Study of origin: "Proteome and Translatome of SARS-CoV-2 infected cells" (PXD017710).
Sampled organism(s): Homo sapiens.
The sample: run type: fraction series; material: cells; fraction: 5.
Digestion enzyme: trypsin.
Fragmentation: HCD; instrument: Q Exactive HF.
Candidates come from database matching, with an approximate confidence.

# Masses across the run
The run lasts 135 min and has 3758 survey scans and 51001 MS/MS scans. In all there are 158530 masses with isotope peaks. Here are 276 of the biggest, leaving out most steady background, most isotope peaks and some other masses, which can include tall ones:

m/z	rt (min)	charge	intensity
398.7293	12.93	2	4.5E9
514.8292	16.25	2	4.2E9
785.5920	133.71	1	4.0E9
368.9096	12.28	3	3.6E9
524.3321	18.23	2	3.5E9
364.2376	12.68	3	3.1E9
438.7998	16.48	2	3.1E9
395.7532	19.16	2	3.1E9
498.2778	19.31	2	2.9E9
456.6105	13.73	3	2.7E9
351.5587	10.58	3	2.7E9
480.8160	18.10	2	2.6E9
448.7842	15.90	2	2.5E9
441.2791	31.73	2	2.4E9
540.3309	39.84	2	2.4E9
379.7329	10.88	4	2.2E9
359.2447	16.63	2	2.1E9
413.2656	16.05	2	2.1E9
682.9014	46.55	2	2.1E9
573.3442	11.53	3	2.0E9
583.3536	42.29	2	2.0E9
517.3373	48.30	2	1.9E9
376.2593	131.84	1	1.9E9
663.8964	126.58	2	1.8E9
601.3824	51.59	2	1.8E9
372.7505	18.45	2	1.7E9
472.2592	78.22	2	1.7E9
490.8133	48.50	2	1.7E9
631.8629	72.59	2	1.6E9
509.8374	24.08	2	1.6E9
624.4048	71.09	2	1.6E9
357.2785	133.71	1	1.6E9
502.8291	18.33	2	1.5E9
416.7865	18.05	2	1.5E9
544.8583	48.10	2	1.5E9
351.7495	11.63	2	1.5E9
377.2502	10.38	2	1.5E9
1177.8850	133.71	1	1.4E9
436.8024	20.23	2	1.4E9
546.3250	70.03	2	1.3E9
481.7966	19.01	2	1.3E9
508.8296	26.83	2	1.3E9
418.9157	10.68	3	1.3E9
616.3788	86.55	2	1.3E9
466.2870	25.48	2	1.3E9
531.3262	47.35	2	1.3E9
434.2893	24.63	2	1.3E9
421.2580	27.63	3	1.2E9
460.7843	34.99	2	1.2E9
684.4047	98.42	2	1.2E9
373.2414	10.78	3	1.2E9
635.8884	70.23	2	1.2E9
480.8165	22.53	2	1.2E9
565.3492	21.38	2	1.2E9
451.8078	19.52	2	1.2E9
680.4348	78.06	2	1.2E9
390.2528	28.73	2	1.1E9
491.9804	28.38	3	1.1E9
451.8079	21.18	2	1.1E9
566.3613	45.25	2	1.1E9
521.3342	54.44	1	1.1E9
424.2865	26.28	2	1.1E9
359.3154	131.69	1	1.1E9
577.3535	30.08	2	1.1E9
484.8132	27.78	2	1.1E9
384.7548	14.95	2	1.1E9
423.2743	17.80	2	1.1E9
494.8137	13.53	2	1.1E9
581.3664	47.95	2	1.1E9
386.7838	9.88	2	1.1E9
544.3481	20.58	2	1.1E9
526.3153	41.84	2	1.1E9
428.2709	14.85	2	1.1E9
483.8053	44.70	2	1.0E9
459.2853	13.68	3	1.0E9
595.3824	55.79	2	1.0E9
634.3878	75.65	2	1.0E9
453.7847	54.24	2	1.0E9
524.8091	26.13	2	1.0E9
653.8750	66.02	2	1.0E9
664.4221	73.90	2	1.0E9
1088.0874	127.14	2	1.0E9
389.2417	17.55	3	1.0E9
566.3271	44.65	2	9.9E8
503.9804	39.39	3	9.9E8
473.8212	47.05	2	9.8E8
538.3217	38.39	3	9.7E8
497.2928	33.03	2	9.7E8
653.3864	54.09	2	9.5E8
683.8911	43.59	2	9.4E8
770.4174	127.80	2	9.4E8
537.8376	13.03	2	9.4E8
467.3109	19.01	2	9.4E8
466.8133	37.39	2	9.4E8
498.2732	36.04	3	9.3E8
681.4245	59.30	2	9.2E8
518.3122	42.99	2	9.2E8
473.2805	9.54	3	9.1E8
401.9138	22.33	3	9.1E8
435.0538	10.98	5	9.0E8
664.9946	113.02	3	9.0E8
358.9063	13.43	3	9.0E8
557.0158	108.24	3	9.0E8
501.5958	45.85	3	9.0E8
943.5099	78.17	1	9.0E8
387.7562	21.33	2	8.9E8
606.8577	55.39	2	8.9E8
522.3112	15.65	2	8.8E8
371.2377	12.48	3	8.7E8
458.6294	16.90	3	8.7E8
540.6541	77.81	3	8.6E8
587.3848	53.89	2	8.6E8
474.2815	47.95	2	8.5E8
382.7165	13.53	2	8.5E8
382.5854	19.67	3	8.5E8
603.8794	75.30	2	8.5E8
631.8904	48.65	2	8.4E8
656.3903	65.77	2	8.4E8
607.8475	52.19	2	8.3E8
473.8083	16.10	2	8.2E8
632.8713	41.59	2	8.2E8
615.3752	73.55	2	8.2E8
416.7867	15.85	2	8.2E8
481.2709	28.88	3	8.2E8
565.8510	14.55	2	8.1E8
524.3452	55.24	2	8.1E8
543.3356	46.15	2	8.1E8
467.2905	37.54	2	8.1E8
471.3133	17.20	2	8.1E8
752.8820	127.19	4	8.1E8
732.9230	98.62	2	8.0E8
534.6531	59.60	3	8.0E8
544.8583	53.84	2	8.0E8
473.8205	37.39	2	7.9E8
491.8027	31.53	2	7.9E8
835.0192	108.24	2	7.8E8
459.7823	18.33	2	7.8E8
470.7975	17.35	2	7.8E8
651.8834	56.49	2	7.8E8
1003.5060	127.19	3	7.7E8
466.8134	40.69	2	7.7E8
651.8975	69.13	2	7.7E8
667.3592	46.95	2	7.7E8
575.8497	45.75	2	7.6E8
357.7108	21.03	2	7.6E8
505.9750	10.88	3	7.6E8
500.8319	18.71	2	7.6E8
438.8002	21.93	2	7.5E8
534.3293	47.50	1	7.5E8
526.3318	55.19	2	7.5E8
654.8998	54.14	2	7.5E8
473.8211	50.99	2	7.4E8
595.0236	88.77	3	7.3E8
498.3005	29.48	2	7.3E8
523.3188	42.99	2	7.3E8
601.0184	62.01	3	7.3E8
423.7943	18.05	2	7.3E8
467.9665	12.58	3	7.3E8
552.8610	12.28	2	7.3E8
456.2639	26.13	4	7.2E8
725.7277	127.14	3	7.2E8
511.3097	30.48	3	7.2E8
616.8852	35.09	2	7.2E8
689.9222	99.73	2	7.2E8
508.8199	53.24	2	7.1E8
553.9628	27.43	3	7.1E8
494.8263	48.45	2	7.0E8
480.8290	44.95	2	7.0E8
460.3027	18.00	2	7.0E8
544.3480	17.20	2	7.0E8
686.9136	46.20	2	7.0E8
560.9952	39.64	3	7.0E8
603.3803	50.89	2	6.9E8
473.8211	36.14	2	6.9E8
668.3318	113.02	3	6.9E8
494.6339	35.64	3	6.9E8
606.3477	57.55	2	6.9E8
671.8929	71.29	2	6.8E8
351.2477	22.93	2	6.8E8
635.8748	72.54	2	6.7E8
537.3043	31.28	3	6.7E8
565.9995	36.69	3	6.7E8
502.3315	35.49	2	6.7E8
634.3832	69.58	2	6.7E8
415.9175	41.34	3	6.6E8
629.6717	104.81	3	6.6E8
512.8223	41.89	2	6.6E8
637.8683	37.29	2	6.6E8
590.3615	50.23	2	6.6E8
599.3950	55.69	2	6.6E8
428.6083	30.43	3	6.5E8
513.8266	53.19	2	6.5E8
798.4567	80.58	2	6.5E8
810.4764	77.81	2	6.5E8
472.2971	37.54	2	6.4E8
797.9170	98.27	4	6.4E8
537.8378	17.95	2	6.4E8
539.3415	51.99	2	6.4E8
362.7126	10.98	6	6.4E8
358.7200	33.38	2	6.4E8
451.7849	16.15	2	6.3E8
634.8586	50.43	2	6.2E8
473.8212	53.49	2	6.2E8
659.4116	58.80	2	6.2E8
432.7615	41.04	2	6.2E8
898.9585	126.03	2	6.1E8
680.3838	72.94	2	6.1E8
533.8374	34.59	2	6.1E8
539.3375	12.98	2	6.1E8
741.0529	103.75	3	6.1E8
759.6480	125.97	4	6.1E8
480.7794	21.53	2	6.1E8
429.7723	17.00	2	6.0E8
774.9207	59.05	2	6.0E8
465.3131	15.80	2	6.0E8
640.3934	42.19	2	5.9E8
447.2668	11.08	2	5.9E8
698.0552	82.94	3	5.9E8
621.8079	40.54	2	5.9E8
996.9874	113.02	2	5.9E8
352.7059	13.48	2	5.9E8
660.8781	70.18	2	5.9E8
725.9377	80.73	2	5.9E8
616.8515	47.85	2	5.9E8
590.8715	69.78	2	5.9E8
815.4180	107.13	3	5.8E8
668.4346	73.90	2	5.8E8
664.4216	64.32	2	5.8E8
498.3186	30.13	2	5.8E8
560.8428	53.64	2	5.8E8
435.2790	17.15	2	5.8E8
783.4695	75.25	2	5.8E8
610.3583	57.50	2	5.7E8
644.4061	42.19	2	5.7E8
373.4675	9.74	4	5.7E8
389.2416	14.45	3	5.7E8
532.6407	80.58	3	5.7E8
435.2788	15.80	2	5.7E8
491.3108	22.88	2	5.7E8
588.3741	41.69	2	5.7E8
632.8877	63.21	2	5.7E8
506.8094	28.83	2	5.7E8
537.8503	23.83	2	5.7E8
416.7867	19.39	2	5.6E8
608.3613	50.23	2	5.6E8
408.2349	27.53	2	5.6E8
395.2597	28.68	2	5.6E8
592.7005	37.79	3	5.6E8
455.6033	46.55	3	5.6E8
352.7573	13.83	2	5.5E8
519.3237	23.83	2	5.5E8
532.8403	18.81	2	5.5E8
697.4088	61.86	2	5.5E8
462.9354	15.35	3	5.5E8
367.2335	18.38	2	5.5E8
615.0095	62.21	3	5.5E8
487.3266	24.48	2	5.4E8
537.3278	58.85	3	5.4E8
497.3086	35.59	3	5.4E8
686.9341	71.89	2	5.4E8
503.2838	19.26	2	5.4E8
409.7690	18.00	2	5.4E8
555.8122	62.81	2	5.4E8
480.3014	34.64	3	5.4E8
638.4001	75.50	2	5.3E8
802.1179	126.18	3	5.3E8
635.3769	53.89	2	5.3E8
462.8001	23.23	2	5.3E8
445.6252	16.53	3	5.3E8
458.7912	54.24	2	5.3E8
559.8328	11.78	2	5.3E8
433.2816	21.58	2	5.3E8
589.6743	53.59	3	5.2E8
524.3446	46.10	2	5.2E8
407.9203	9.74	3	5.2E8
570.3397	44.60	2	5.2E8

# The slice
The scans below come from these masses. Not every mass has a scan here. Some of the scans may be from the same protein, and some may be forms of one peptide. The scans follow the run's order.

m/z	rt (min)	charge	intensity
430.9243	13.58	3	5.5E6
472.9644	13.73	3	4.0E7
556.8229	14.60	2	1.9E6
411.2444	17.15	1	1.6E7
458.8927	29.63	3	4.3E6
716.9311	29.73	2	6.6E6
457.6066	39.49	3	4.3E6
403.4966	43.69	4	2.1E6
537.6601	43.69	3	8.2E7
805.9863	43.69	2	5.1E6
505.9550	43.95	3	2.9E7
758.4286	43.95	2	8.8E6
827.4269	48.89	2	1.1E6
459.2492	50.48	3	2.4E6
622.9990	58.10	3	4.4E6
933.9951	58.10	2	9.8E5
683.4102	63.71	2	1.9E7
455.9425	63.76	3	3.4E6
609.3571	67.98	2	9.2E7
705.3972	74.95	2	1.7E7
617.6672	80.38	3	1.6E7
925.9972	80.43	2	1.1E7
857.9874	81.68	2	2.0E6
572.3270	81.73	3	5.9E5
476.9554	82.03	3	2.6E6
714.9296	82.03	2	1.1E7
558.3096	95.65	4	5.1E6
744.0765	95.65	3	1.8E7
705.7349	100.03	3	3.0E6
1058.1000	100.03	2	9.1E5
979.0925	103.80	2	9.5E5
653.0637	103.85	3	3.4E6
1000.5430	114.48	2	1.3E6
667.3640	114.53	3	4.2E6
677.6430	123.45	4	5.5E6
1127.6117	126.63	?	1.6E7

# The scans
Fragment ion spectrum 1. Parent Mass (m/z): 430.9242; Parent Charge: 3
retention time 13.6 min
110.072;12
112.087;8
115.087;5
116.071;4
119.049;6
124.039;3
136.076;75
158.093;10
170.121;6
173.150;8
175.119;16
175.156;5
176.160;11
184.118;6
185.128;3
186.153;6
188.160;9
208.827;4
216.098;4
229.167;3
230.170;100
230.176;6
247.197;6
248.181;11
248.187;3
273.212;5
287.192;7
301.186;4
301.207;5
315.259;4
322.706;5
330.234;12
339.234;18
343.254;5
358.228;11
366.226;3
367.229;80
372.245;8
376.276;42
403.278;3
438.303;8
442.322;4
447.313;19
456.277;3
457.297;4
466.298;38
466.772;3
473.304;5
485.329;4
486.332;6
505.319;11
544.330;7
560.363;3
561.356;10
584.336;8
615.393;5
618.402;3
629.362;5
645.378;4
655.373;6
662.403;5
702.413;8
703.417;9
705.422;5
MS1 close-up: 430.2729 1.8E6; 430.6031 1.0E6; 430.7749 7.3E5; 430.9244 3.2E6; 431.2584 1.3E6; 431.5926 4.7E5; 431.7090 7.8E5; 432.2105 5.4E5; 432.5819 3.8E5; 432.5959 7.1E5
Interpreted peaks:
ion	m/z
H immonium	110.072
Y immonium	136.076
b1(2+)	184.118
internal TN	216.098
tag ion	230.170
a1	339.234
b1	367.229
y1	376.276
a2	438.303
y2	447.313
b2	466.298
y3-17	544.330
y3	561.356
b3	629.362
y4-17	645.378
y4	662.403
Hits:
1) [TMT6plex]-HVYTNAK[TMT6plex] (0.98)
Protein: Ubiquitin carboxyl-terminal hydrolase 16 (USP16, Q9Y5T5)

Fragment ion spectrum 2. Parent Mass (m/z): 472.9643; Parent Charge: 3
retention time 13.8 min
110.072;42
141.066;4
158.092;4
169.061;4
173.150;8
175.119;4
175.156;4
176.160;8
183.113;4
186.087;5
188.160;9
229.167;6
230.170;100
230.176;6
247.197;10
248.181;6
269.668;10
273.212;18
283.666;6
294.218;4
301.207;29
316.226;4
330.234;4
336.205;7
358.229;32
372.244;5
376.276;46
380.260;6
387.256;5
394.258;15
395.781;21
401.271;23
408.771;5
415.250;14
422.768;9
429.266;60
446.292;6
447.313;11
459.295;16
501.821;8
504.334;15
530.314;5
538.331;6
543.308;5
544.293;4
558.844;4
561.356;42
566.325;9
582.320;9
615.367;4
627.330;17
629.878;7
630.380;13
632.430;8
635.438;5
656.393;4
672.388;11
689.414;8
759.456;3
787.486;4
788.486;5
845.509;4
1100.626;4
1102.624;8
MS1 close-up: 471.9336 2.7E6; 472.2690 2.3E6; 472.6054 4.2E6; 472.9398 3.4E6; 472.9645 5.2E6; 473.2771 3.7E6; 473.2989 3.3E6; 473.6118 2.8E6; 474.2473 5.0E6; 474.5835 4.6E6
Interpreted peaks:
ion	m/z
tag ion	230.170
a1	273.212
b1	301.207
y1	376.276
a2	387.256
y3(2+)	395.781
b2	415.250
y5(2+)	501.821
internal DGK[TMT6plex]	530.314
y6(2+)	558.844
b4	627.330
Hits:
1) [TMT6plex]-ANPDGK[TMT6plex]K[TMT6plex] (0.95)
Protein: RNA-binding protein Raly (RALY, Q9UKM9)

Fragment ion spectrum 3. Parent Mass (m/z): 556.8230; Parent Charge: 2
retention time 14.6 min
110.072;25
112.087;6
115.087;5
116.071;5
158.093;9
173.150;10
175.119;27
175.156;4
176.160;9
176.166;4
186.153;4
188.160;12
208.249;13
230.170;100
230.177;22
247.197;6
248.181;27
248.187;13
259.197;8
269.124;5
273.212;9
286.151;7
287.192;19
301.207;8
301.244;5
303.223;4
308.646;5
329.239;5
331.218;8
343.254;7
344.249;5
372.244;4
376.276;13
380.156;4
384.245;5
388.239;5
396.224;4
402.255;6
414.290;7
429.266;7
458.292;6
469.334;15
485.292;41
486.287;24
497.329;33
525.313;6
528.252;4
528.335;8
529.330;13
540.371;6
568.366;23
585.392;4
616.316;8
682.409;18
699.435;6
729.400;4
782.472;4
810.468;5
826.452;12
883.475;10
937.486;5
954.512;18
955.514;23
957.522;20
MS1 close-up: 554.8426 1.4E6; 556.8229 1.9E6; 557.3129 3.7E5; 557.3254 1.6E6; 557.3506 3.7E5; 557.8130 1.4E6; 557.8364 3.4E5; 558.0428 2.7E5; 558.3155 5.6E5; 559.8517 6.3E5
Interpreted peaks:
ion	m/z
R-17 immonium	112.087
y1-17	158.093
y1	175.119
tag ion	230.170
a1	259.197
y2-17	286.151
b1	287.192
b2	384.245
internal PLAN	396.224
a3	469.334
b3	497.329
y4-17	528.252
a4	540.371
b4	568.366
y5	616.316
b5	682.409
y6	729.400
a6	782.472
b6	810.468
y7	826.452
Hits:
1) [TMT6plex]-GPLANQQR (0.99)
Protein: Protein Shroom1 (SHROOM1, Q2M3G4)

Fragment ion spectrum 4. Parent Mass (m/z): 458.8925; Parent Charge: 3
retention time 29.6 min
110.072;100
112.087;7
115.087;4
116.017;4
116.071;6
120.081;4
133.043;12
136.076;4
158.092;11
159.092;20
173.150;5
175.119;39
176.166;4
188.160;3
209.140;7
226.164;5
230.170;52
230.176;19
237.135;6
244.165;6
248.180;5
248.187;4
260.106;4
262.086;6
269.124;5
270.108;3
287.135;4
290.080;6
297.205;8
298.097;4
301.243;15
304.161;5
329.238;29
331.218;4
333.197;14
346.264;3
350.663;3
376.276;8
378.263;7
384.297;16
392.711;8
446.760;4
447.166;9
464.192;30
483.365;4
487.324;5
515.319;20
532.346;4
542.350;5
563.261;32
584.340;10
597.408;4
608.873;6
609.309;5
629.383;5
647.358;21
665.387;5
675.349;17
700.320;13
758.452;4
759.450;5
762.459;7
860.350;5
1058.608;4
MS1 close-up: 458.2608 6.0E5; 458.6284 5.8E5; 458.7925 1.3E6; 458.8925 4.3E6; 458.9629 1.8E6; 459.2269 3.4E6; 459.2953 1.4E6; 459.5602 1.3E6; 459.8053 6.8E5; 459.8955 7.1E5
Interpreted peaks:
ion	m/z
H immonium	110.072
R-17 immonium	112.087
C(cam) immonium	133.043
y1-17	158.092
W immonium	159.092
y1	175.119
internal HV-28	209.140
tag ion	230.170
internal HV	237.135
internal VC[Carbamidomethyl]	260.106
internal C[Carbamidomethyl]E-28	262.086
y2-17	287.135
internal C[Carbamidomethyl]E	290.080
internal C[Carbamidomethyl]H	298.097
a1	301.243
y2	304.161
b1	329.238
y5(2+)	350.663
y3-17	447.166
y3	464.192
a2	487.324
b2	515.319
y4	563.261
a3	647.358
b3	675.349
y5	700.320
y6	860.350
Hits:
1) [TMT6plex]-VWC[Carbamidomethyl]HVC[Carbamidomethyl]ER (0.99)
Protein: Lymphocyte antigen 6K (LY6K, Q17RY6)

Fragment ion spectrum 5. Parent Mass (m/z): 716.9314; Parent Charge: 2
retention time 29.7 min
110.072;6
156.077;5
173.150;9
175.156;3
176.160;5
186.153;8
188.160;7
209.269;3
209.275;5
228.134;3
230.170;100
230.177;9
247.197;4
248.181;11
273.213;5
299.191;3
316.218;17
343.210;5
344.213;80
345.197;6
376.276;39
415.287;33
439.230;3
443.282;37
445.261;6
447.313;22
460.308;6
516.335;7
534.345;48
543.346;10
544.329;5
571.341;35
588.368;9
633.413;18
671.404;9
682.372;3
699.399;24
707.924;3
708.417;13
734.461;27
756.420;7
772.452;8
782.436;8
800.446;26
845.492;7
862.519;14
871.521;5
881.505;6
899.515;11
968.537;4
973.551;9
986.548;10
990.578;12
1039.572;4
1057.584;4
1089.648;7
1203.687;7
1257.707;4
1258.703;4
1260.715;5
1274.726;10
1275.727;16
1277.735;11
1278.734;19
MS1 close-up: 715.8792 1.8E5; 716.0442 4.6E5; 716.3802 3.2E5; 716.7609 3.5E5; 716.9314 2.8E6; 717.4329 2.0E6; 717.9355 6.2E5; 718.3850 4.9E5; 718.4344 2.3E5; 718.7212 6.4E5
Interpreted peaks:
ion	m/z
internal VQ	228.134
tag ion	230.170
a1	316.218
b1	344.213
y1	376.276
a2	415.287
b2	443.282
y2	447.313
y3-18	516.335
y3	534.345
a3	543.346
b3	571.341
y4	633.413
a4	671.404
b4-17	682.372
b4	699.399
precursor-18(2+)	707.924
precursor-17(2+)	708.417
y5	734.461
a5	772.452
b5-18	782.436
b5	800.446
y6-17	845.492
y6	862.519
a6	871.521
b6-18	881.505
b6	899.515
b7-18	968.537
y7-17	973.551
b7	986.548
y7	990.578
b8-18	1039.572
b8	1057.584
y8	1089.648
Hits:
1) [TMT6plex]-NVQQTVSAK[TMT6plex] (0.99)
Protein: Mediator of RNA polymerase II transcription subunit 6 (MED6, O75586)

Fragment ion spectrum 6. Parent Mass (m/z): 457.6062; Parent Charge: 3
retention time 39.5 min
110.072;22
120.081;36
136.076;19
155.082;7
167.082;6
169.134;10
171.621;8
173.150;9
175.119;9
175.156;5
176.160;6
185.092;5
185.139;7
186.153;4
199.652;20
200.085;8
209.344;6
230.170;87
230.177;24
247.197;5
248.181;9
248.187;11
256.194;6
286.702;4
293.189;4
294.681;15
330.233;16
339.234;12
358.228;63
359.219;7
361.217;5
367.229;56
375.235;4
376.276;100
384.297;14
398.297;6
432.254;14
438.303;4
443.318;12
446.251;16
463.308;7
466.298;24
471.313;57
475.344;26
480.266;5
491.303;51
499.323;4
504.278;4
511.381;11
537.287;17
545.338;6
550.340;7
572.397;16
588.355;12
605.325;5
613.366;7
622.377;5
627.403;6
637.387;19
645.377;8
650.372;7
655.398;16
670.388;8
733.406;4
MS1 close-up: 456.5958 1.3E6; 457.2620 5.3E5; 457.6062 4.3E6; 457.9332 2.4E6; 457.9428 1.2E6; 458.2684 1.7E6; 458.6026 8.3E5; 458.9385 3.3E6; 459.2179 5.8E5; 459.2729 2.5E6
Interpreted peaks:
ion	m/z
tag ion	230.170
y3(2+)	294.681
a1	330.233
b1	358.228
y1	376.276
a2	443.318
b2	471.313
y2	491.303
y3	588.355
a4	627.403
b4-18	637.387
y4	645.377
b4	655.398
Hits:
1) [TMT6plex]-QLPSAGPDK[TMT6plex] (0.99)
Protein: Alpha-endosulfine (ENSA, O43768)

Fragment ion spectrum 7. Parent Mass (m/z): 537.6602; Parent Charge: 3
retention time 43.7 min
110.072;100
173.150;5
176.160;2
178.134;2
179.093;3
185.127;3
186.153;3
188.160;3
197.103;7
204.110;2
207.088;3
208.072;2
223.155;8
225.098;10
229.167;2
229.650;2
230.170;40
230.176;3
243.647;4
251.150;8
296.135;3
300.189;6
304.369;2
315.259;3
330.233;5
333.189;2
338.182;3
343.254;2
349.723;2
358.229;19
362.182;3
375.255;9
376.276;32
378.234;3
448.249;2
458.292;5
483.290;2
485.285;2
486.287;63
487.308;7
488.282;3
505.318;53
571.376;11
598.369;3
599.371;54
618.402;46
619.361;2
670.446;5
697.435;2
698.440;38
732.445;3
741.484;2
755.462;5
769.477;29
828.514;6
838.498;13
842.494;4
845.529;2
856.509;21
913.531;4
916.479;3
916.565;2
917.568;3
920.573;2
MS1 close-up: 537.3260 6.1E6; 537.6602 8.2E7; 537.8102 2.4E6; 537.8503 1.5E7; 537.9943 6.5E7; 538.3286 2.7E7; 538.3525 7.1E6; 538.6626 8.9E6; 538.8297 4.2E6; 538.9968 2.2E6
Interpreted peaks:
ion	m/z
H immonium	110.072
internal SH-28	197.103
internal SH-18	207.088
internal HL-28	223.155
internal SH	225.098
tag ion	230.170
internal HL	251.150
internal ASH	296.135
a1	330.233
internal SHL	338.182
b1	358.229
y1	376.276
y4(2+)	378.234
a2	458.292
b2	486.287
y2-18	487.308
y2	505.318
a3	571.376
b3	599.371
y3	618.402
a4	670.446
b4	698.440
a5	741.484
y4	755.462
b5	769.477
a6	828.514
b6-18	838.498
y5	842.494
b6	856.509
y6	913.531
Hits:
1) [TMT6plex]-QQLVASHLEK[TMT6plex] (0.99)
Protein: Dynactin subunit 2 (DCTN2, Q13561)

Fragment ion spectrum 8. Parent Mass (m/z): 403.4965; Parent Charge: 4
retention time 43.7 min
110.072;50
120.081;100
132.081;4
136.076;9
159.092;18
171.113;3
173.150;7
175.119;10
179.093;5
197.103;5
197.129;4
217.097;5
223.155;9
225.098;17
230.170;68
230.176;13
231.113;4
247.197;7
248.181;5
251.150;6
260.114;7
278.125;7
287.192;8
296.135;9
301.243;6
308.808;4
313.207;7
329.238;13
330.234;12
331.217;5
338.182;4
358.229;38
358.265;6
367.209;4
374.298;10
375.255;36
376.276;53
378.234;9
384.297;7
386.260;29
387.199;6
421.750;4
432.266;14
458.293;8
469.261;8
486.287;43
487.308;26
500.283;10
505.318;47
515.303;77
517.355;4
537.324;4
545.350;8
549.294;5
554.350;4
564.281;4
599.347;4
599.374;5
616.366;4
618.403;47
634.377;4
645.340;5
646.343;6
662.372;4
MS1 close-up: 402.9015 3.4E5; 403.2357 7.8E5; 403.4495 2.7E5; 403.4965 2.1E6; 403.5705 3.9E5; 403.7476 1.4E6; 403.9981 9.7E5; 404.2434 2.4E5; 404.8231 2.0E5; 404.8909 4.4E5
The same neutral mass as scan 7, in a different charge state and at about the same time. Shared peaks include scan 7's b1, b2, b3, y1, y2, y3 and y4(2+).
Interpreted peaks:
ion	m/z
H immonium	110.072
tag ion	230.170
internal ASH-18	278.125
internal ASH	296.135
a1	330.234
internal SHL	338.182
b1	358.229
y1-18	358.265
y1	376.276
y4(2+)	378.234
y5(2+)	421.750
a2	458.293
b2-17	469.261
b2	486.287
y2-18	487.308
y2	505.318
b3	599.374
y3	618.403
Hits:
1) [TMT6plex]-QQLVASHLEK[TMT6plex] (0.99)
Protein: Dynactin subunit 2 (DCTN2, Q13561)

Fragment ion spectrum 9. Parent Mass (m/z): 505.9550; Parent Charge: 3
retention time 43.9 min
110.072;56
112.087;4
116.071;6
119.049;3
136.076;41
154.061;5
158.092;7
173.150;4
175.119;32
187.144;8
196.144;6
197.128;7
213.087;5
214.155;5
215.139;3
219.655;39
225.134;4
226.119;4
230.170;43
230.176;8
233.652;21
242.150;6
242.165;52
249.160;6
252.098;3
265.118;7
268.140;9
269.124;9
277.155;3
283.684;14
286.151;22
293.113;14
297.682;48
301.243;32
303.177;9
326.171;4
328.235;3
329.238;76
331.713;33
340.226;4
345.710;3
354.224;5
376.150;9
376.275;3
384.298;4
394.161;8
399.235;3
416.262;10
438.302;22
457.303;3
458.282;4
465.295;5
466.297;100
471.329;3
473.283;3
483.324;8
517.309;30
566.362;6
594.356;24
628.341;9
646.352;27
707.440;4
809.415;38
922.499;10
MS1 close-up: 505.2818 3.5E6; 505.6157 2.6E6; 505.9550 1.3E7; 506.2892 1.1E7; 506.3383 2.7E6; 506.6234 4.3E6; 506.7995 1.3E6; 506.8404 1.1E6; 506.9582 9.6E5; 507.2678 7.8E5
Interpreted peaks:
ion	m/z
H immonium	110.072
R-17 immonium	112.087
Y immonium	136.076
y1-17	158.092
y1	175.119
internal TI-28	187.144
internal TI-18	197.128
internal QL-28	214.155
internal TI	215.139
tag ion	230.170
b2(2+)	233.652
internal QL	242.150
internal LY-28	249.160
internal YE-28	265.118
internal LY	277.155
y2-17	286.151
internal YE	293.113
b3(2+)	297.682
a1	301.243
y2	303.177
b1	329.238
b4-17(2+)	345.710
b4(2+)	354.224
internal YET-18	376.150
internal YET	394.161
y3-17	399.235
y3	416.262
a2	438.302
b2	466.297
y4	517.309
a3	566.362
b3	594.356
y5-18	628.341
y5	646.352
b4	707.440
y6	809.415
y7	922.499
Hits:
1) [TMT6plex]-VHQLYETIQR (0.99)
Protein: Dynactin subunit 2 (DCTN2, Q13561)

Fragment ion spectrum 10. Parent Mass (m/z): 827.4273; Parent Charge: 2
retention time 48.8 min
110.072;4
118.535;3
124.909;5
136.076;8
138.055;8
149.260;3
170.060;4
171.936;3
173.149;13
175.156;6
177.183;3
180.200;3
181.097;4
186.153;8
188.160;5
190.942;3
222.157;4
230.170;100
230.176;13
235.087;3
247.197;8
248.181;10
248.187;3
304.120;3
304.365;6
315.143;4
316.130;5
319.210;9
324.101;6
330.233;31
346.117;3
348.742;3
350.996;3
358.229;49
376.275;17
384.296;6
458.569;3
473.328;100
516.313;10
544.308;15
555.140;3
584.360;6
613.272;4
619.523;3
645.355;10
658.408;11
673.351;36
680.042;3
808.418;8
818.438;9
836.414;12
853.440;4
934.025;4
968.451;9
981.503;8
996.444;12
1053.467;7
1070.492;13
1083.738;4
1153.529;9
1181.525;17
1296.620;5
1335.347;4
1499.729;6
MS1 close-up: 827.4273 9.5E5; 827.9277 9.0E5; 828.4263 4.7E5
Interpreted peaks:
ion	m/z
Y immonium	136.076
tag ion	230.170
internal WE	316.130
internal YC[Carbamidomethyl]	324.101
a1	330.233
internal C[Carbamidomethyl]GQ	346.117
b1	358.229
y1	376.275
y2	473.328
a2	516.313
b2	544.308
y3-17	584.360
a3	645.355
y4	658.408
b3	673.351
a4	808.418
y5	818.438
b4	836.414
a5	968.451
y6	981.503
b5	996.444
b6	1053.467
a7	1153.529
b7	1181.525
y8	1296.620
Hits:
1) [TMT6plex]-QWEYC[Carbamidomethyl]GQPK[TMT6plex] (0.99)
Protein: Peptidyl-tRNA hydrolase 2, mitochondrial (PTRH2, Q9Y3E5)

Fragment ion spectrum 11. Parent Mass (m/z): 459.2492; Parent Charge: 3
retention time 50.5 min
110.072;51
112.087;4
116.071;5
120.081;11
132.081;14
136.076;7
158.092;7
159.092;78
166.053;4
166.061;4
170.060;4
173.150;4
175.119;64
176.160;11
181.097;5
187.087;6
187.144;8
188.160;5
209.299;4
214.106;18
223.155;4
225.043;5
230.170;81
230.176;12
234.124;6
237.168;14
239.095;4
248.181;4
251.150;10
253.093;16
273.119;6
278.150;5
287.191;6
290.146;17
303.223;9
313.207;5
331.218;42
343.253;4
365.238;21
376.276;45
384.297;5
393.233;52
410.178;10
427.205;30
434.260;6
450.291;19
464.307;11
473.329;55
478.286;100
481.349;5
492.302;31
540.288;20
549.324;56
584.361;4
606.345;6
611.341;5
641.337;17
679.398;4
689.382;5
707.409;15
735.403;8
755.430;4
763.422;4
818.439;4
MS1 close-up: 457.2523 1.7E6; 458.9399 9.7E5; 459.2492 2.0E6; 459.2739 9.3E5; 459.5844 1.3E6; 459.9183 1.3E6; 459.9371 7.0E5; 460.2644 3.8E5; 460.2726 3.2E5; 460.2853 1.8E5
Interpreted peaks:
ion	m/z
H immonium	110.072
R-17 immonium	112.087
Y immonium	136.076
y1-17	158.092
W immonium	159.092
y1	175.119
y3(2+)	214.106
internal LH-28	223.155
tag ion	230.170
internal LH	251.150
internal HD	253.093
y2-17	273.119
y2	290.146
a1	365.238
b1	393.233
y3-17	410.178
y3	427.205
a2	464.307
b2	492.302
y4	540.288
b3	549.324
y5	641.337
a4	707.409
b4	735.403
b5-18	818.439
Hits:
1) [TMT6plex]-YVGWTLHDR (0.99)
Protein: Cohesin subunit SA-1 (STAG1, Q8WVM7)

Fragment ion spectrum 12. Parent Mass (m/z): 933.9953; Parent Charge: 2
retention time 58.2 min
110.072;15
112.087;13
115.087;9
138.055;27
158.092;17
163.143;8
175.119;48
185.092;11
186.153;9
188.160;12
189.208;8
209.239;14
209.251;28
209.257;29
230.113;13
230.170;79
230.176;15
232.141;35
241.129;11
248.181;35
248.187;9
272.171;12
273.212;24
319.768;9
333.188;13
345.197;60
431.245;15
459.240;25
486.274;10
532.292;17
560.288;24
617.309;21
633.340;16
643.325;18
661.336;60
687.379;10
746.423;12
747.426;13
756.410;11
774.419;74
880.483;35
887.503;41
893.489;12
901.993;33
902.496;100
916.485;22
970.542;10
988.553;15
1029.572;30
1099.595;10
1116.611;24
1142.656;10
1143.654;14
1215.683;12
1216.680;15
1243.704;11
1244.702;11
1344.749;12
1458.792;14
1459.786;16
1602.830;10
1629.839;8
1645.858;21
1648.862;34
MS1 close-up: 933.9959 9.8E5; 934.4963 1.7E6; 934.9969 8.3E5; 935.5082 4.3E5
Interpreted peaks:
ion	m/z
R-17 immonium	112.087
y1-17	158.092
y1	175.119
tag ion	230.170
b1	345.197
a2	431.245
b2	459.240
a3	532.292
b3	560.288
a4	633.340
b4-18	643.325
b4	661.336
y6-64	687.379
a5	746.423
b5-18	756.410
b5	774.419
b6	887.503
precursor-64(2+)	901.993
y8-64	916.485
b7-18	970.542
b7	988.553
y9-64	1029.572
b8	1116.611
y10-64	1142.656
b9	1215.683
b9 M+1	1216.680
y11-64	1243.704
y11-64 M+1	1244.702
y12-64	1344.749
y13-64	1458.792
y13-64 M+1	1459.786
Hits:
1) [TMT6plex]-DNTTLLTQVQTTM[Oxidation]R (0.99)
Protein: Dynactin subunit 2 (DCTN2, Q13561)

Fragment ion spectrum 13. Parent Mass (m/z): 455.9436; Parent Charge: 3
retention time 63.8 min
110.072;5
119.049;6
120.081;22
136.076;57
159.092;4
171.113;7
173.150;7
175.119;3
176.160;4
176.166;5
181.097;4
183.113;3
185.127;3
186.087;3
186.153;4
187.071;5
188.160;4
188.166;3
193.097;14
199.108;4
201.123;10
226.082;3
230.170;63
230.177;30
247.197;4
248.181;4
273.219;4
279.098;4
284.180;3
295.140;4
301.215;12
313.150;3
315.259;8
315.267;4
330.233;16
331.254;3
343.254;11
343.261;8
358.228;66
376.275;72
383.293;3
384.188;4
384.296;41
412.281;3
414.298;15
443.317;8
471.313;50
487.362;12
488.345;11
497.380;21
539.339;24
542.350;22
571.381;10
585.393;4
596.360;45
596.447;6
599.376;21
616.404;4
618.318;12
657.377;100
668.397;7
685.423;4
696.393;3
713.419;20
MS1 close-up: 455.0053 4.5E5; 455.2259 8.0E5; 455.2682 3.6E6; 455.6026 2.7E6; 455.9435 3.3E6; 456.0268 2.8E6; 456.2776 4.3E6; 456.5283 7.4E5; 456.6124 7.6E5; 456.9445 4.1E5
Interpreted peaks:
ion	m/z
Y immonium	136.076
internal IG	171.113
internal LA	185.127
internal AD	187.071
tag ion	230.170
a1	330.233
b1	358.228
y1	376.275
a2	443.317
b2	471.313
y2	539.339
b3	542.350
y3	596.360
b4	657.377
Hits:
1) [TMT6plex]-QLADIGYK[TMT6plex] (0.99)
Protein: Cytochrome c oxidase assembly protein COX14 (COX14, Q96I36)

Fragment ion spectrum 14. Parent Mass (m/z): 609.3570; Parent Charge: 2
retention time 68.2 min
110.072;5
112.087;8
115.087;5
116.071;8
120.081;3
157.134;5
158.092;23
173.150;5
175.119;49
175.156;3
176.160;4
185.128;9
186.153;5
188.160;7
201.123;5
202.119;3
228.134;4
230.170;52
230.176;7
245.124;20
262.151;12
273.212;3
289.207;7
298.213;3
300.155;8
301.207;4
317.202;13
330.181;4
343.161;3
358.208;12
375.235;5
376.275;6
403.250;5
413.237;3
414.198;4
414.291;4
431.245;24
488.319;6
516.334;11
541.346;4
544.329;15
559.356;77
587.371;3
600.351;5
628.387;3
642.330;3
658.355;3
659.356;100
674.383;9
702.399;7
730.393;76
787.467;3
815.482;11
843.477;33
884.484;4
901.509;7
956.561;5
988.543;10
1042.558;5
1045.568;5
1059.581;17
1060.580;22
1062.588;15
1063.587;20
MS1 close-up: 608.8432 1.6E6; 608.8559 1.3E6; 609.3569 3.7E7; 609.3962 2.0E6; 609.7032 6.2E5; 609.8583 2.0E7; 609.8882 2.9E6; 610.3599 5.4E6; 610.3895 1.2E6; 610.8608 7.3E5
Interpreted peaks:
ion	m/z
R-17 immonium	112.087
internal AL-28	157.134
y1-17	158.092
y1	175.119
internal AL	185.128
internal LS	201.123
internal NI	228.134
tag ion	230.170
y2-17	245.124
y2	262.151
a1	289.207
internal ALL	298.213
internal IDA	300.155
b1	317.202
internal NID	343.161
y3-17	358.208
y3	375.235
a2	403.250
b2-18	413.237
internal NIDA	414.198
b2	431.245
y4	488.319
a3	516.334
y5-18	541.346
b3	544.329
y5	559.356
precursor-18(2+)	600.351
b4-17	642.330
b4	659.356
y6	674.383
a5	702.399
b5	730.393
y7	787.467
a6	815.482
b6	843.477
y8-17	884.484
y8	901.509
b7	956.561
Hits:
1) [TMT6plex]-SNIDALLSR (0.99)
Protein: RNA-binding protein Raly (RALY, Q9UKM9)

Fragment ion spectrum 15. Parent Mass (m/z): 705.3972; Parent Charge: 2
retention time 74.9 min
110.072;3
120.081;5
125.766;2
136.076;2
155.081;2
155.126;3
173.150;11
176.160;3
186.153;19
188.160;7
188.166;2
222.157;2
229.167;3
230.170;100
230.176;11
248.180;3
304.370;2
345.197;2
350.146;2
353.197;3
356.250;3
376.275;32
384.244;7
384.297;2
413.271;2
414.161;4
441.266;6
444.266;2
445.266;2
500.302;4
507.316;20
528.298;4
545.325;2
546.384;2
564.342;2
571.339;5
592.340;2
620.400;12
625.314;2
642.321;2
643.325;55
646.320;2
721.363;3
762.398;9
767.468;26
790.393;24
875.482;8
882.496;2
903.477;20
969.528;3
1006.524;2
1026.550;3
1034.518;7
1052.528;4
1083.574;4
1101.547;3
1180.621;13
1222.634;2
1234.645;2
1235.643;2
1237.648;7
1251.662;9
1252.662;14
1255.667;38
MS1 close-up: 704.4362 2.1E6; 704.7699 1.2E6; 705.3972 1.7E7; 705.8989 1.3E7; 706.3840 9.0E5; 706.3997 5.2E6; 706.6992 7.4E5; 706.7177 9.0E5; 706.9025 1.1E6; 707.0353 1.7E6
Interpreted peaks:
ion	m/z
F immonium	120.081
tag ion	230.170
a2	356.250
y1	376.275
b2	384.244
a3	413.271
b3	441.266
a4	500.302
y2	507.316
b4	528.298
y3	620.400
b5-18	625.314
b5	643.325
a6	762.398
y4	767.468
b6	790.393
a7	875.482
y5	882.496
b7	903.477
y6	969.528
a8	1006.524
y7	1026.550
b8	1034.518
y8	1083.574
Hits:
1) [TMT6plex]-PGGSDFLMK[TMT6plex] (0.99)
Protein: Alpha-endosulfine (ENSA, O43768)

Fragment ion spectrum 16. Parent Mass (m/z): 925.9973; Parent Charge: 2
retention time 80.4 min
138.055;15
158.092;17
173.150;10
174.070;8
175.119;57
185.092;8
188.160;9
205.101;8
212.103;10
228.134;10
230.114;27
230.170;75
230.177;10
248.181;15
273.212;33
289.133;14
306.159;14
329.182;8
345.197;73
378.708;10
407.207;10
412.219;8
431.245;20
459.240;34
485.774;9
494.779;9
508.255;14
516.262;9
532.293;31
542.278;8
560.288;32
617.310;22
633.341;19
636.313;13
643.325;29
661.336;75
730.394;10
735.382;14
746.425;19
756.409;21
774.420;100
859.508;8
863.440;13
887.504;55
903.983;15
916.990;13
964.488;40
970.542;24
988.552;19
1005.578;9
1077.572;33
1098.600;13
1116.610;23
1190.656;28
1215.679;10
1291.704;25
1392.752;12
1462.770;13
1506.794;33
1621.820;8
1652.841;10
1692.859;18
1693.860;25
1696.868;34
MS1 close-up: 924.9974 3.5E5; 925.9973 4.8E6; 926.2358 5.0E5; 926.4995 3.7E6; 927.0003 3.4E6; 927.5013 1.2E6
Against scan 12, the neutral mass is about 16.00 Da lighter. Recurring here: scan 12's b3, b4, b5, b6, b7, b8, b9 and y1.
Interpreted peaks:
ion	m/z
y1-17	158.092
y1	175.119
internal TQ-18	212.103
internal QV	228.134
internal TQ	230.114
tag ion	230.170
y2-17	289.133
y2	306.159
internal TQV	329.182
b1	345.197
y3	407.207
a2	431.245
b2	459.240
y4	508.255
a3	532.293
b3-18	542.278
b3	560.288
a4	633.341
y5	636.313
b4-18	643.325
b4	661.336
y6	735.382
a5	746.425
b5-18	756.409
b5	774.420
a6	859.508
y7	863.440
b6	887.504
precursor-18(2+)	916.990
y8	964.488
b7-18	970.542
b7	988.552
y9	1077.572
b8-18	1098.600
b8	1116.610
y10	1190.656
b9	1215.679
y11	1291.704
y12	1392.752
y13	1506.794
Hits:
1) [TMT6plex]-DNTTLLTQVQTTMR (0.99)
Protein: Dynactin subunit 2 (DCTN2, Q13561)

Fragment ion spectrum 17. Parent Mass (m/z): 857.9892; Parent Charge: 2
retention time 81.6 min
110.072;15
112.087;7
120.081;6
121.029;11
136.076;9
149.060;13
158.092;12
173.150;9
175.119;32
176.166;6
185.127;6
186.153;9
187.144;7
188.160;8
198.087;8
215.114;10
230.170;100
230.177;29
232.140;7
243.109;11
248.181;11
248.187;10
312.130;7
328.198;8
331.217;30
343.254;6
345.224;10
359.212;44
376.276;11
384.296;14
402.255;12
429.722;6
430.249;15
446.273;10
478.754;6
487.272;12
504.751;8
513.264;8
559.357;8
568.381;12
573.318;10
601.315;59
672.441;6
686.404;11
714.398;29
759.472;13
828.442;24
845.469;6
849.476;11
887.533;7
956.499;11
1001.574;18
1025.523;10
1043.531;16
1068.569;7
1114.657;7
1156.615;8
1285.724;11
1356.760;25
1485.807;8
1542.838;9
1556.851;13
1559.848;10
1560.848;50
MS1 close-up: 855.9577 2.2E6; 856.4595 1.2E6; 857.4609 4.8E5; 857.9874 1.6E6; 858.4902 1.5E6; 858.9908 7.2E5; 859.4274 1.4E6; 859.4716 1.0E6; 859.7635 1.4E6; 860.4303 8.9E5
Interpreted peaks:
ion	m/z
R-17 immonium	112.087
y1-17	158.092
y1	175.119
y2-17	215.114
tag ion	230.170
y2	232.140
internal NQ	243.109
y3-17	328.198
a1	331.217
y3	345.224
b1	359.212
a2	402.255
b2	430.249
y4	446.273
b3	487.272
y5	559.357
a4	573.318
b4	601.315
y6	672.441
a5	686.404
b5	714.398
y7	759.472
b6	828.442
precursor-17(2+)	849.476
y8	887.533
b7	956.499
y9	1001.574
b8-18	1025.523
b8	1043.531
y10	1114.657
b9	1156.615
y12	1285.724
y13	1356.760
Hits:
1) [TMT6plex]-EAGNINQSLLTLGR (0.99)
Protein: Kinesin-like protein KIF11 (KIF11, P52732)

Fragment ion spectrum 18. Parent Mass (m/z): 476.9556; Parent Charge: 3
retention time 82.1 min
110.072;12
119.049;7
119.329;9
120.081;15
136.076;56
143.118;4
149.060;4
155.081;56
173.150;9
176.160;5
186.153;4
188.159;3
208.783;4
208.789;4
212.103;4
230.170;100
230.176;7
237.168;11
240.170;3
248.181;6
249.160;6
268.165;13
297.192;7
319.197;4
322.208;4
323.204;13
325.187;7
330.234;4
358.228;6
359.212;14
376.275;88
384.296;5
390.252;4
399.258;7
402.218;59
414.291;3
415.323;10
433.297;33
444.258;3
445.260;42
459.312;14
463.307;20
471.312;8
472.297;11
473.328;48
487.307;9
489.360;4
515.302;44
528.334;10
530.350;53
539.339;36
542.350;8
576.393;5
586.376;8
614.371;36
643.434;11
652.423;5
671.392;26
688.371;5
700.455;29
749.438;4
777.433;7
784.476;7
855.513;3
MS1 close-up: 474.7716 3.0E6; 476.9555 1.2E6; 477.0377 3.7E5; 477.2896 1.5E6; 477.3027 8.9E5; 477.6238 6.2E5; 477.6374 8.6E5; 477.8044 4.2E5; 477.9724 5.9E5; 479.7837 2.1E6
Interpreted peaks:
ion	m/z
Y immonium	136.076
tag ion	230.170
y1	376.275
b2	402.218
a3	487.307
b3	515.302
y2	539.339
a4	586.376
b4	614.371
y3	652.423
a5	749.438
b5	777.433
Hits:
1) [TMT6plex]-GDIVYIYK[TMT6plex] (0.99)
Protein: Sorbin and SH3 domain-containing protein 1 (SORBS1, Q9BX66)
Further peaks fit a co-eluting peptide: [TMT6plex]-QLAELAISK[TMT6plex], charge 3, m/z 477.64; its peaks: y2 463.307, b2 471.312, b3 542.350, y3 576.393, b4 671.392, b5 784.476, b6 855.513

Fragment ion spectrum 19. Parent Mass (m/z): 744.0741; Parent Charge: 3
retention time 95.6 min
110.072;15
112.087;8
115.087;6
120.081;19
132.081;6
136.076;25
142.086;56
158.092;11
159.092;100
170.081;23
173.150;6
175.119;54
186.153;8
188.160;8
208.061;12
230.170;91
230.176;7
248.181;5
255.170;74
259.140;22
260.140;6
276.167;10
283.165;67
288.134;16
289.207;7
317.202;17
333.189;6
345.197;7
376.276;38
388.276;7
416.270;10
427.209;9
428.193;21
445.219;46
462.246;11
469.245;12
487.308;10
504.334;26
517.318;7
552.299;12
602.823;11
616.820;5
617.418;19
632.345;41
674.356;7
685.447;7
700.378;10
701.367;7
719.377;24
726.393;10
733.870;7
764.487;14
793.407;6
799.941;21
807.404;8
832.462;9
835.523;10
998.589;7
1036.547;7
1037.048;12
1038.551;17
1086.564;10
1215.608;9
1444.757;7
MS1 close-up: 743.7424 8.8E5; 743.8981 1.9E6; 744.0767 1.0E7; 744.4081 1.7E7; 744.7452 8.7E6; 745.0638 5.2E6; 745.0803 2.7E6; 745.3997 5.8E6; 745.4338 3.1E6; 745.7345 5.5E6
Interpreted peaks:
ion	m/z
R-17 immonium	112.087
F immonium	120.081
Y immonium	136.076
tag ion	230.170
a1	289.207
b1	317.202
y1	376.276
a2	388.276
b2	416.270
y2-17	487.308
y2	504.334
b3	517.318
b8(2+)	552.299
b9(2+)	616.820
y3	617.418
b4	632.345
b5-18	701.367
b5	719.377
b11(2+)	733.870
y4	764.487
y11(2+)	799.941
b12(2+)	807.404
b6	832.462
y5	835.523
y6	998.589
b8-17	1086.564
b9-17	1215.608
Hits:
1) [TMT6plex]-SVTDSIRDEYAFLQK[TMT6plex] (0.99)
Protein: Dynamin-1-like protein (DNM1L, O00429)

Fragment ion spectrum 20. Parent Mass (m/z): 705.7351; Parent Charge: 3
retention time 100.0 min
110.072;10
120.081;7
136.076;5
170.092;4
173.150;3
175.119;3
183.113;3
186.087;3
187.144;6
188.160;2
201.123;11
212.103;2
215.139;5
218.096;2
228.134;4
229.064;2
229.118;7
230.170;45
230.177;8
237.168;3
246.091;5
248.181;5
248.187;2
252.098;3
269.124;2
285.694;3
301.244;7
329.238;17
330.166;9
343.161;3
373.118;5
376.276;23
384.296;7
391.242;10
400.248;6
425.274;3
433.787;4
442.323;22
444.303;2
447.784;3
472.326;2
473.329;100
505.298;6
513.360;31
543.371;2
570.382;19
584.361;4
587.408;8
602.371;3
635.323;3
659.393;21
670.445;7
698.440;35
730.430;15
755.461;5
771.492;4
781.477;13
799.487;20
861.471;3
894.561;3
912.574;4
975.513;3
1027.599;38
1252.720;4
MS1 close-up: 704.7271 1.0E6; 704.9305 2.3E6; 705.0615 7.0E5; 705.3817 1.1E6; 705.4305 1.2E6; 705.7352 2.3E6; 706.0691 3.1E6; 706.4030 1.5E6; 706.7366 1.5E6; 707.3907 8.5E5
Interpreted peaks:
ion	m/z
internal GQ	186.087
internal TL-28	187.144
internal LD-28	201.123
internal TL	215.139
internal NM-28	218.096
internal IN	228.134
internal LD	229.118
tag ion	230.170
y2(2+)	237.168
internal NM	246.091
a1	301.244
b1	329.238
internal TLD	330.166
internal DIN	343.161
y1	376.276
b2	442.323
y2	473.329
b3	513.360
b4	570.382
y3-18	584.361
y3	602.371
y4	659.393
a5	670.445
b5	698.440
y5	730.430
a6	771.492
b6-18	781.477
b6	799.487
y6	861.471
b7-18	894.561
b7	912.574
y7	975.513
b8	1027.599
Hits:
1) [TMT6plex]-VLAGQTLDINMAGEPK[TMT6plex] (0.99)
Protein: RNA-binding protein Raly (RALY, Q9UKM9)

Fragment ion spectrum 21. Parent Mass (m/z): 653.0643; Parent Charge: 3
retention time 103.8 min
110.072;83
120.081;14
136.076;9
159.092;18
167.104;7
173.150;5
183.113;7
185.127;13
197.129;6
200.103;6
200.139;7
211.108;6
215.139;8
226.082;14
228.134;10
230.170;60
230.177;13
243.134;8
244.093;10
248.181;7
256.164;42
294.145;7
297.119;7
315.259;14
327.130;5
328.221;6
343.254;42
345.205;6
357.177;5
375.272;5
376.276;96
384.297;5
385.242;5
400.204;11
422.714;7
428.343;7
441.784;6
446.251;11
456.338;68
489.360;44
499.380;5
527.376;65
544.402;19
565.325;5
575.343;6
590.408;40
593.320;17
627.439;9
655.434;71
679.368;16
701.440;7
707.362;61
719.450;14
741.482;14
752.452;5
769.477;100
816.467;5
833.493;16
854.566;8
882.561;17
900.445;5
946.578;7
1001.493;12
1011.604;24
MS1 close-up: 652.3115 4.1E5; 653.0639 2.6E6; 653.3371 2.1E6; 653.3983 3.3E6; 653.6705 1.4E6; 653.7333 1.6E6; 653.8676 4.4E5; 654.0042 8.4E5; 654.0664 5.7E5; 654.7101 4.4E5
Interpreted peaks:
ion	m/z
internal IA	185.127
internal TI-18	197.129
internal AQ	200.103
internal NL-28	200.139
internal TI	215.139
internal NE-18	226.082
internal NL	228.134
tag ion	230.170
internal LE	243.134
internal NE	244.093
a1	315.259
b1	343.254
internal NLE	357.177
y1	376.276
a2	428.343
b2	456.338
y2	489.360
a3	499.380
b3	527.376
y3	590.408
a4	627.439
b4	655.434
y4-18	701.440
y4	719.450
a5	741.482
b5-17	752.452
b5	769.477
y5-17	816.467
y5	833.493
a6	854.566
b6	882.561
y6	946.578
b7	1011.604
Hits:
1) [TMT6plex]-LIAQNLELNETIK[TMT6plex] (0.99)
Protein: Kinesin-like protein KIF11 (KIF11, P52732)

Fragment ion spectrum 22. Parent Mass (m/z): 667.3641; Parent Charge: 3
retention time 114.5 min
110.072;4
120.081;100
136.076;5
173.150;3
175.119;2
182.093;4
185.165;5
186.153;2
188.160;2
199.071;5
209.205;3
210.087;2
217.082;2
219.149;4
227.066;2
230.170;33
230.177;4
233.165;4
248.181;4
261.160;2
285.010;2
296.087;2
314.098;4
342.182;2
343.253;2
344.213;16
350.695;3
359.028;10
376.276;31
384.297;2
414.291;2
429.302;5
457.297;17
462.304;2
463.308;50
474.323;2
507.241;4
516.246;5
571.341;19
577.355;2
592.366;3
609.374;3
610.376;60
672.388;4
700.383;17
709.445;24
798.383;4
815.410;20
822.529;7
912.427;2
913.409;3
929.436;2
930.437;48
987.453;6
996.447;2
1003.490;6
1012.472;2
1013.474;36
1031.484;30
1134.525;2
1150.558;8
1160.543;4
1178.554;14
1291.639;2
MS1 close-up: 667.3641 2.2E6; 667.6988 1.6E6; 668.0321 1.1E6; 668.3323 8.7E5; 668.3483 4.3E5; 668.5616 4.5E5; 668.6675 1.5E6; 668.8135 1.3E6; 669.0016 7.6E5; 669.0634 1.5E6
Interpreted peaks:
ion	m/z
F immonium	120.081
internal DT-18	199.071
internal DT	217.082
tag ion	230.170
internal FL-28	233.165
internal FL	261.160
b1	344.213
y1	376.276
a2	429.302
b2	457.297
y2	463.308
b3	571.341
y3-18	592.366
y3	610.376
a4	672.388
b4	700.383
y4	709.445
b5-17	798.383
b5	815.410
y5	822.529
b6-18	912.427
b6-17	913.409
b6	930.437
a7	1003.490
b7-18	1013.474
b7	1031.484
a8	1150.558
b8-18	1160.543
b8	1178.554
b9	1291.639
Hits:
1) [TMT6plex]-NLNEDDTFLVFSK[TMT6plex] (0.99)
Protein: Neurolysin, mitochondrial (NLN, Q9BYT8)

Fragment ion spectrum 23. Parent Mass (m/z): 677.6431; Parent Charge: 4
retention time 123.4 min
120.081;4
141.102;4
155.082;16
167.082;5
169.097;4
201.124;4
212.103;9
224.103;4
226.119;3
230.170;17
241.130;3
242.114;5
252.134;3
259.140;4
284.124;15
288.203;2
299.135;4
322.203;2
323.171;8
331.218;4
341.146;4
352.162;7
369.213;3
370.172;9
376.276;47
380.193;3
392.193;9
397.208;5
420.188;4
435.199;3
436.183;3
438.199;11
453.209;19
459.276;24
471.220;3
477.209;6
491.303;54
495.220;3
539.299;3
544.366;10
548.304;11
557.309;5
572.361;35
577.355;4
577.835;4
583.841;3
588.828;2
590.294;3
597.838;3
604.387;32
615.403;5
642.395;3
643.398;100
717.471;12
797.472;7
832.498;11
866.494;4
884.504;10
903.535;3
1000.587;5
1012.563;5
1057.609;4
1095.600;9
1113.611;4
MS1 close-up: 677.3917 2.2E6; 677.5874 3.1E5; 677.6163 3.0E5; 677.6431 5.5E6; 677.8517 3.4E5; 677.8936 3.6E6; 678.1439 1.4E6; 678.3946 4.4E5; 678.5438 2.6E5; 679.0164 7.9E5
Interpreted peaks:
ion	m/z
internal AP-28	141.102
internal PG	155.082
internal AP	169.097
internal TV	201.124
internal GPG	212.103
internal PGS-18	224.103
internal APG	226.119
tag ion	230.170
internal PGS	242.114
internal PGP	252.134
internal PAD	284.124
internal PGPA	323.171
b1	331.218
internal GPAD	341.146
internal PGSQ	370.172
y1	376.276
internal PADL	397.208
internal PGPAD	438.199
b2	459.276
internal PGSQT	471.220
y2	491.303
a3	544.366
b3	572.361
y9(2+)	577.835
y10-17(2+)	597.838
y3	604.387
a4	615.403
b4	643.398
y4	717.471
b6	797.472
y5	832.498
b7-18	866.494
b7	884.504
y6	903.535
y7	1000.587
b8	1012.563
y8	1057.609
b9-18	1095.600
b9	1113.611
Hits:
1) [TMT6plex]-TQIAPGSQTVLGIGPGPADLIDK[TMT6plex] at M+1 (0.99)
Protein: Peptidyl-tRNA hydrolase 2, mitochondrial (PTRH2, Q9Y3E5)

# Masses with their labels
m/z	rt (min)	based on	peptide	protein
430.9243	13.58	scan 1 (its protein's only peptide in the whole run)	[TMT6plex]-HVYTNAK[TMT6plex]	USP16 (rests on one peptide)
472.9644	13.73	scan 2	[TMT6plex]-ANPDGK[TMT6plex]K[TMT6plex]	RALY
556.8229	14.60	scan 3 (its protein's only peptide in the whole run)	[TMT6plex]-GPLANQQR	SHROOM1 (rests on one peptide)
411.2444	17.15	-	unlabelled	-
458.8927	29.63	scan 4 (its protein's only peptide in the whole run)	[TMT6plex]-VWC[Carbamidomethyl]HVC[Carbamidomethyl]ER	LY6K (rests on one peptide)
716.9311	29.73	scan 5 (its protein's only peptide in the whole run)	[TMT6plex]-NVQQTVSAK[TMT6plex]	MED6 (rests on one peptide)
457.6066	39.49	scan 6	[TMT6plex]-QLPSAGPDK[TMT6plex]	ENSA
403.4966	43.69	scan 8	[TMT6plex]-QQLVASHLEK[TMT6plex]	DCTN2
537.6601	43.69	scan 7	[TMT6plex]-QQLVASHLEK[TMT6plex]	DCTN2
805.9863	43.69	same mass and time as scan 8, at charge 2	[TMT6plex]-QQLVASHLEK[TMT6plex]	DCTN2
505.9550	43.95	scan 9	[TMT6plex]-VHQLYETIQR	DCTN2
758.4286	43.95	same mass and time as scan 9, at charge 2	[TMT6plex]-VHQLYETIQR	DCTN2
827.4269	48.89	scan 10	[TMT6plex]-QWEYC[Carbamidomethyl]GQPK[TMT6plex]	PTRH2
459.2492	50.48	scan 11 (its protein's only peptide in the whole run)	[TMT6plex]-YVGWTLHDR	STAG1 (rests on one peptide)
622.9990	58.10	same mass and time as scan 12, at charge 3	[TMT6plex]-DNTTLLTQVQTTM[Oxidation]R	DCTN2
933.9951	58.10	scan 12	[TMT6plex]-DNTTLLTQVQTTM[Oxidation]R	DCTN2
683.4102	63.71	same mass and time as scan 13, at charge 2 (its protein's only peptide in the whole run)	[TMT6plex]-QLADIGYK[TMT6plex]	COX14 (rests on one peptide)
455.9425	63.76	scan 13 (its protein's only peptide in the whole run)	[TMT6plex]-QLADIGYK[TMT6plex]	COX14 (rests on one peptide)
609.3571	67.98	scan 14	[TMT6plex]-SNIDALLSR	RALY
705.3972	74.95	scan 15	[TMT6plex]-PGGSDFLMK[TMT6plex]	ENSA
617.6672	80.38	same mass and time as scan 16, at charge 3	[TMT6plex]-DNTTLLTQVQTTMR	DCTN2
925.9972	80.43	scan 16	[TMT6plex]-DNTTLLTQVQTTMR	DCTN2
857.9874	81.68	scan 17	[TMT6plex]-EAGNINQSLLTLGR	KIF11
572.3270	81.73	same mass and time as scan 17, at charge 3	[TMT6plex]-EAGNINQSLLTLGR	KIF11
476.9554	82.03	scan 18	[TMT6plex]-GDIVYIYK[TMT6plex]	SORBS1
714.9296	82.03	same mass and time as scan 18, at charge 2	[TMT6plex]-GDIVYIYK[TMT6plex]	SORBS1
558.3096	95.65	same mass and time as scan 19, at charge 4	[TMT6plex]-SVTDSIRDEYAFLQK[TMT6plex]	DNM1L
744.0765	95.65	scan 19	[TMT6plex]-SVTDSIRDEYAFLQK[TMT6plex]	DNM1L
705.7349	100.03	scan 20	[TMT6plex]-VLAGQTLDINMAGEPK[TMT6plex]	RALY
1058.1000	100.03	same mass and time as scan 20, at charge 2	[TMT6plex]-VLAGQTLDINMAGEPK[TMT6plex]	RALY
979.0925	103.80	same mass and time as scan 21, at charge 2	[TMT6plex]-LIAQNLELNETIK[TMT6plex]	KIF11
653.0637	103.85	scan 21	[TMT6plex]-LIAQNLELNETIK[TMT6plex]	KIF11
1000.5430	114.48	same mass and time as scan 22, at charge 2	[TMT6plex]-NLNEDDTFLVFSK[TMT6plex]	NLN
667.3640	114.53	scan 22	[TMT6plex]-NLNEDDTFLVFSK[TMT6plex]	NLN
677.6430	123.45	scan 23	[TMT6plex]-TQIAPGSQTVLGIGPGPADLIDK[TMT6plex] at M+1	PTRH2
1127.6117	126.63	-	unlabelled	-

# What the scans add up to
- Scans 2, 14 and 20: 3 peptides of RNA-binding protein Raly (RALY, Q9UKM9). These scans cover residues 79-94, 199-207 and 217-223 of its 306 residues.
- Scans 6 and 15: 2 peptides of Alpha-endosulfine (ENSA, O43768). These scans cover residues 48-56 and 81-89 of its 121 residues.
- Scans 7, 8, 9, 12 and 16: 3 peptides of Dynactin subunit 2 (DCTN2, Q13561). These scans cover residues 147-156, 309-318 and 366-379 of its 401 residues.
- Scans 10 and 23: 2 peptides of Peptidyl-tRNA hydrolase 2, mitochondrial (PTRH2, Q9Y3E5). These scans cover residues 107-115 and 149-171 of its 179 residues.
- Scans 17 and 21: 2 peptides of Kinesin-like protein KIF11 (KIF11, P52732). These scans cover residues 284-297 and 891-903 of its 1056 residues.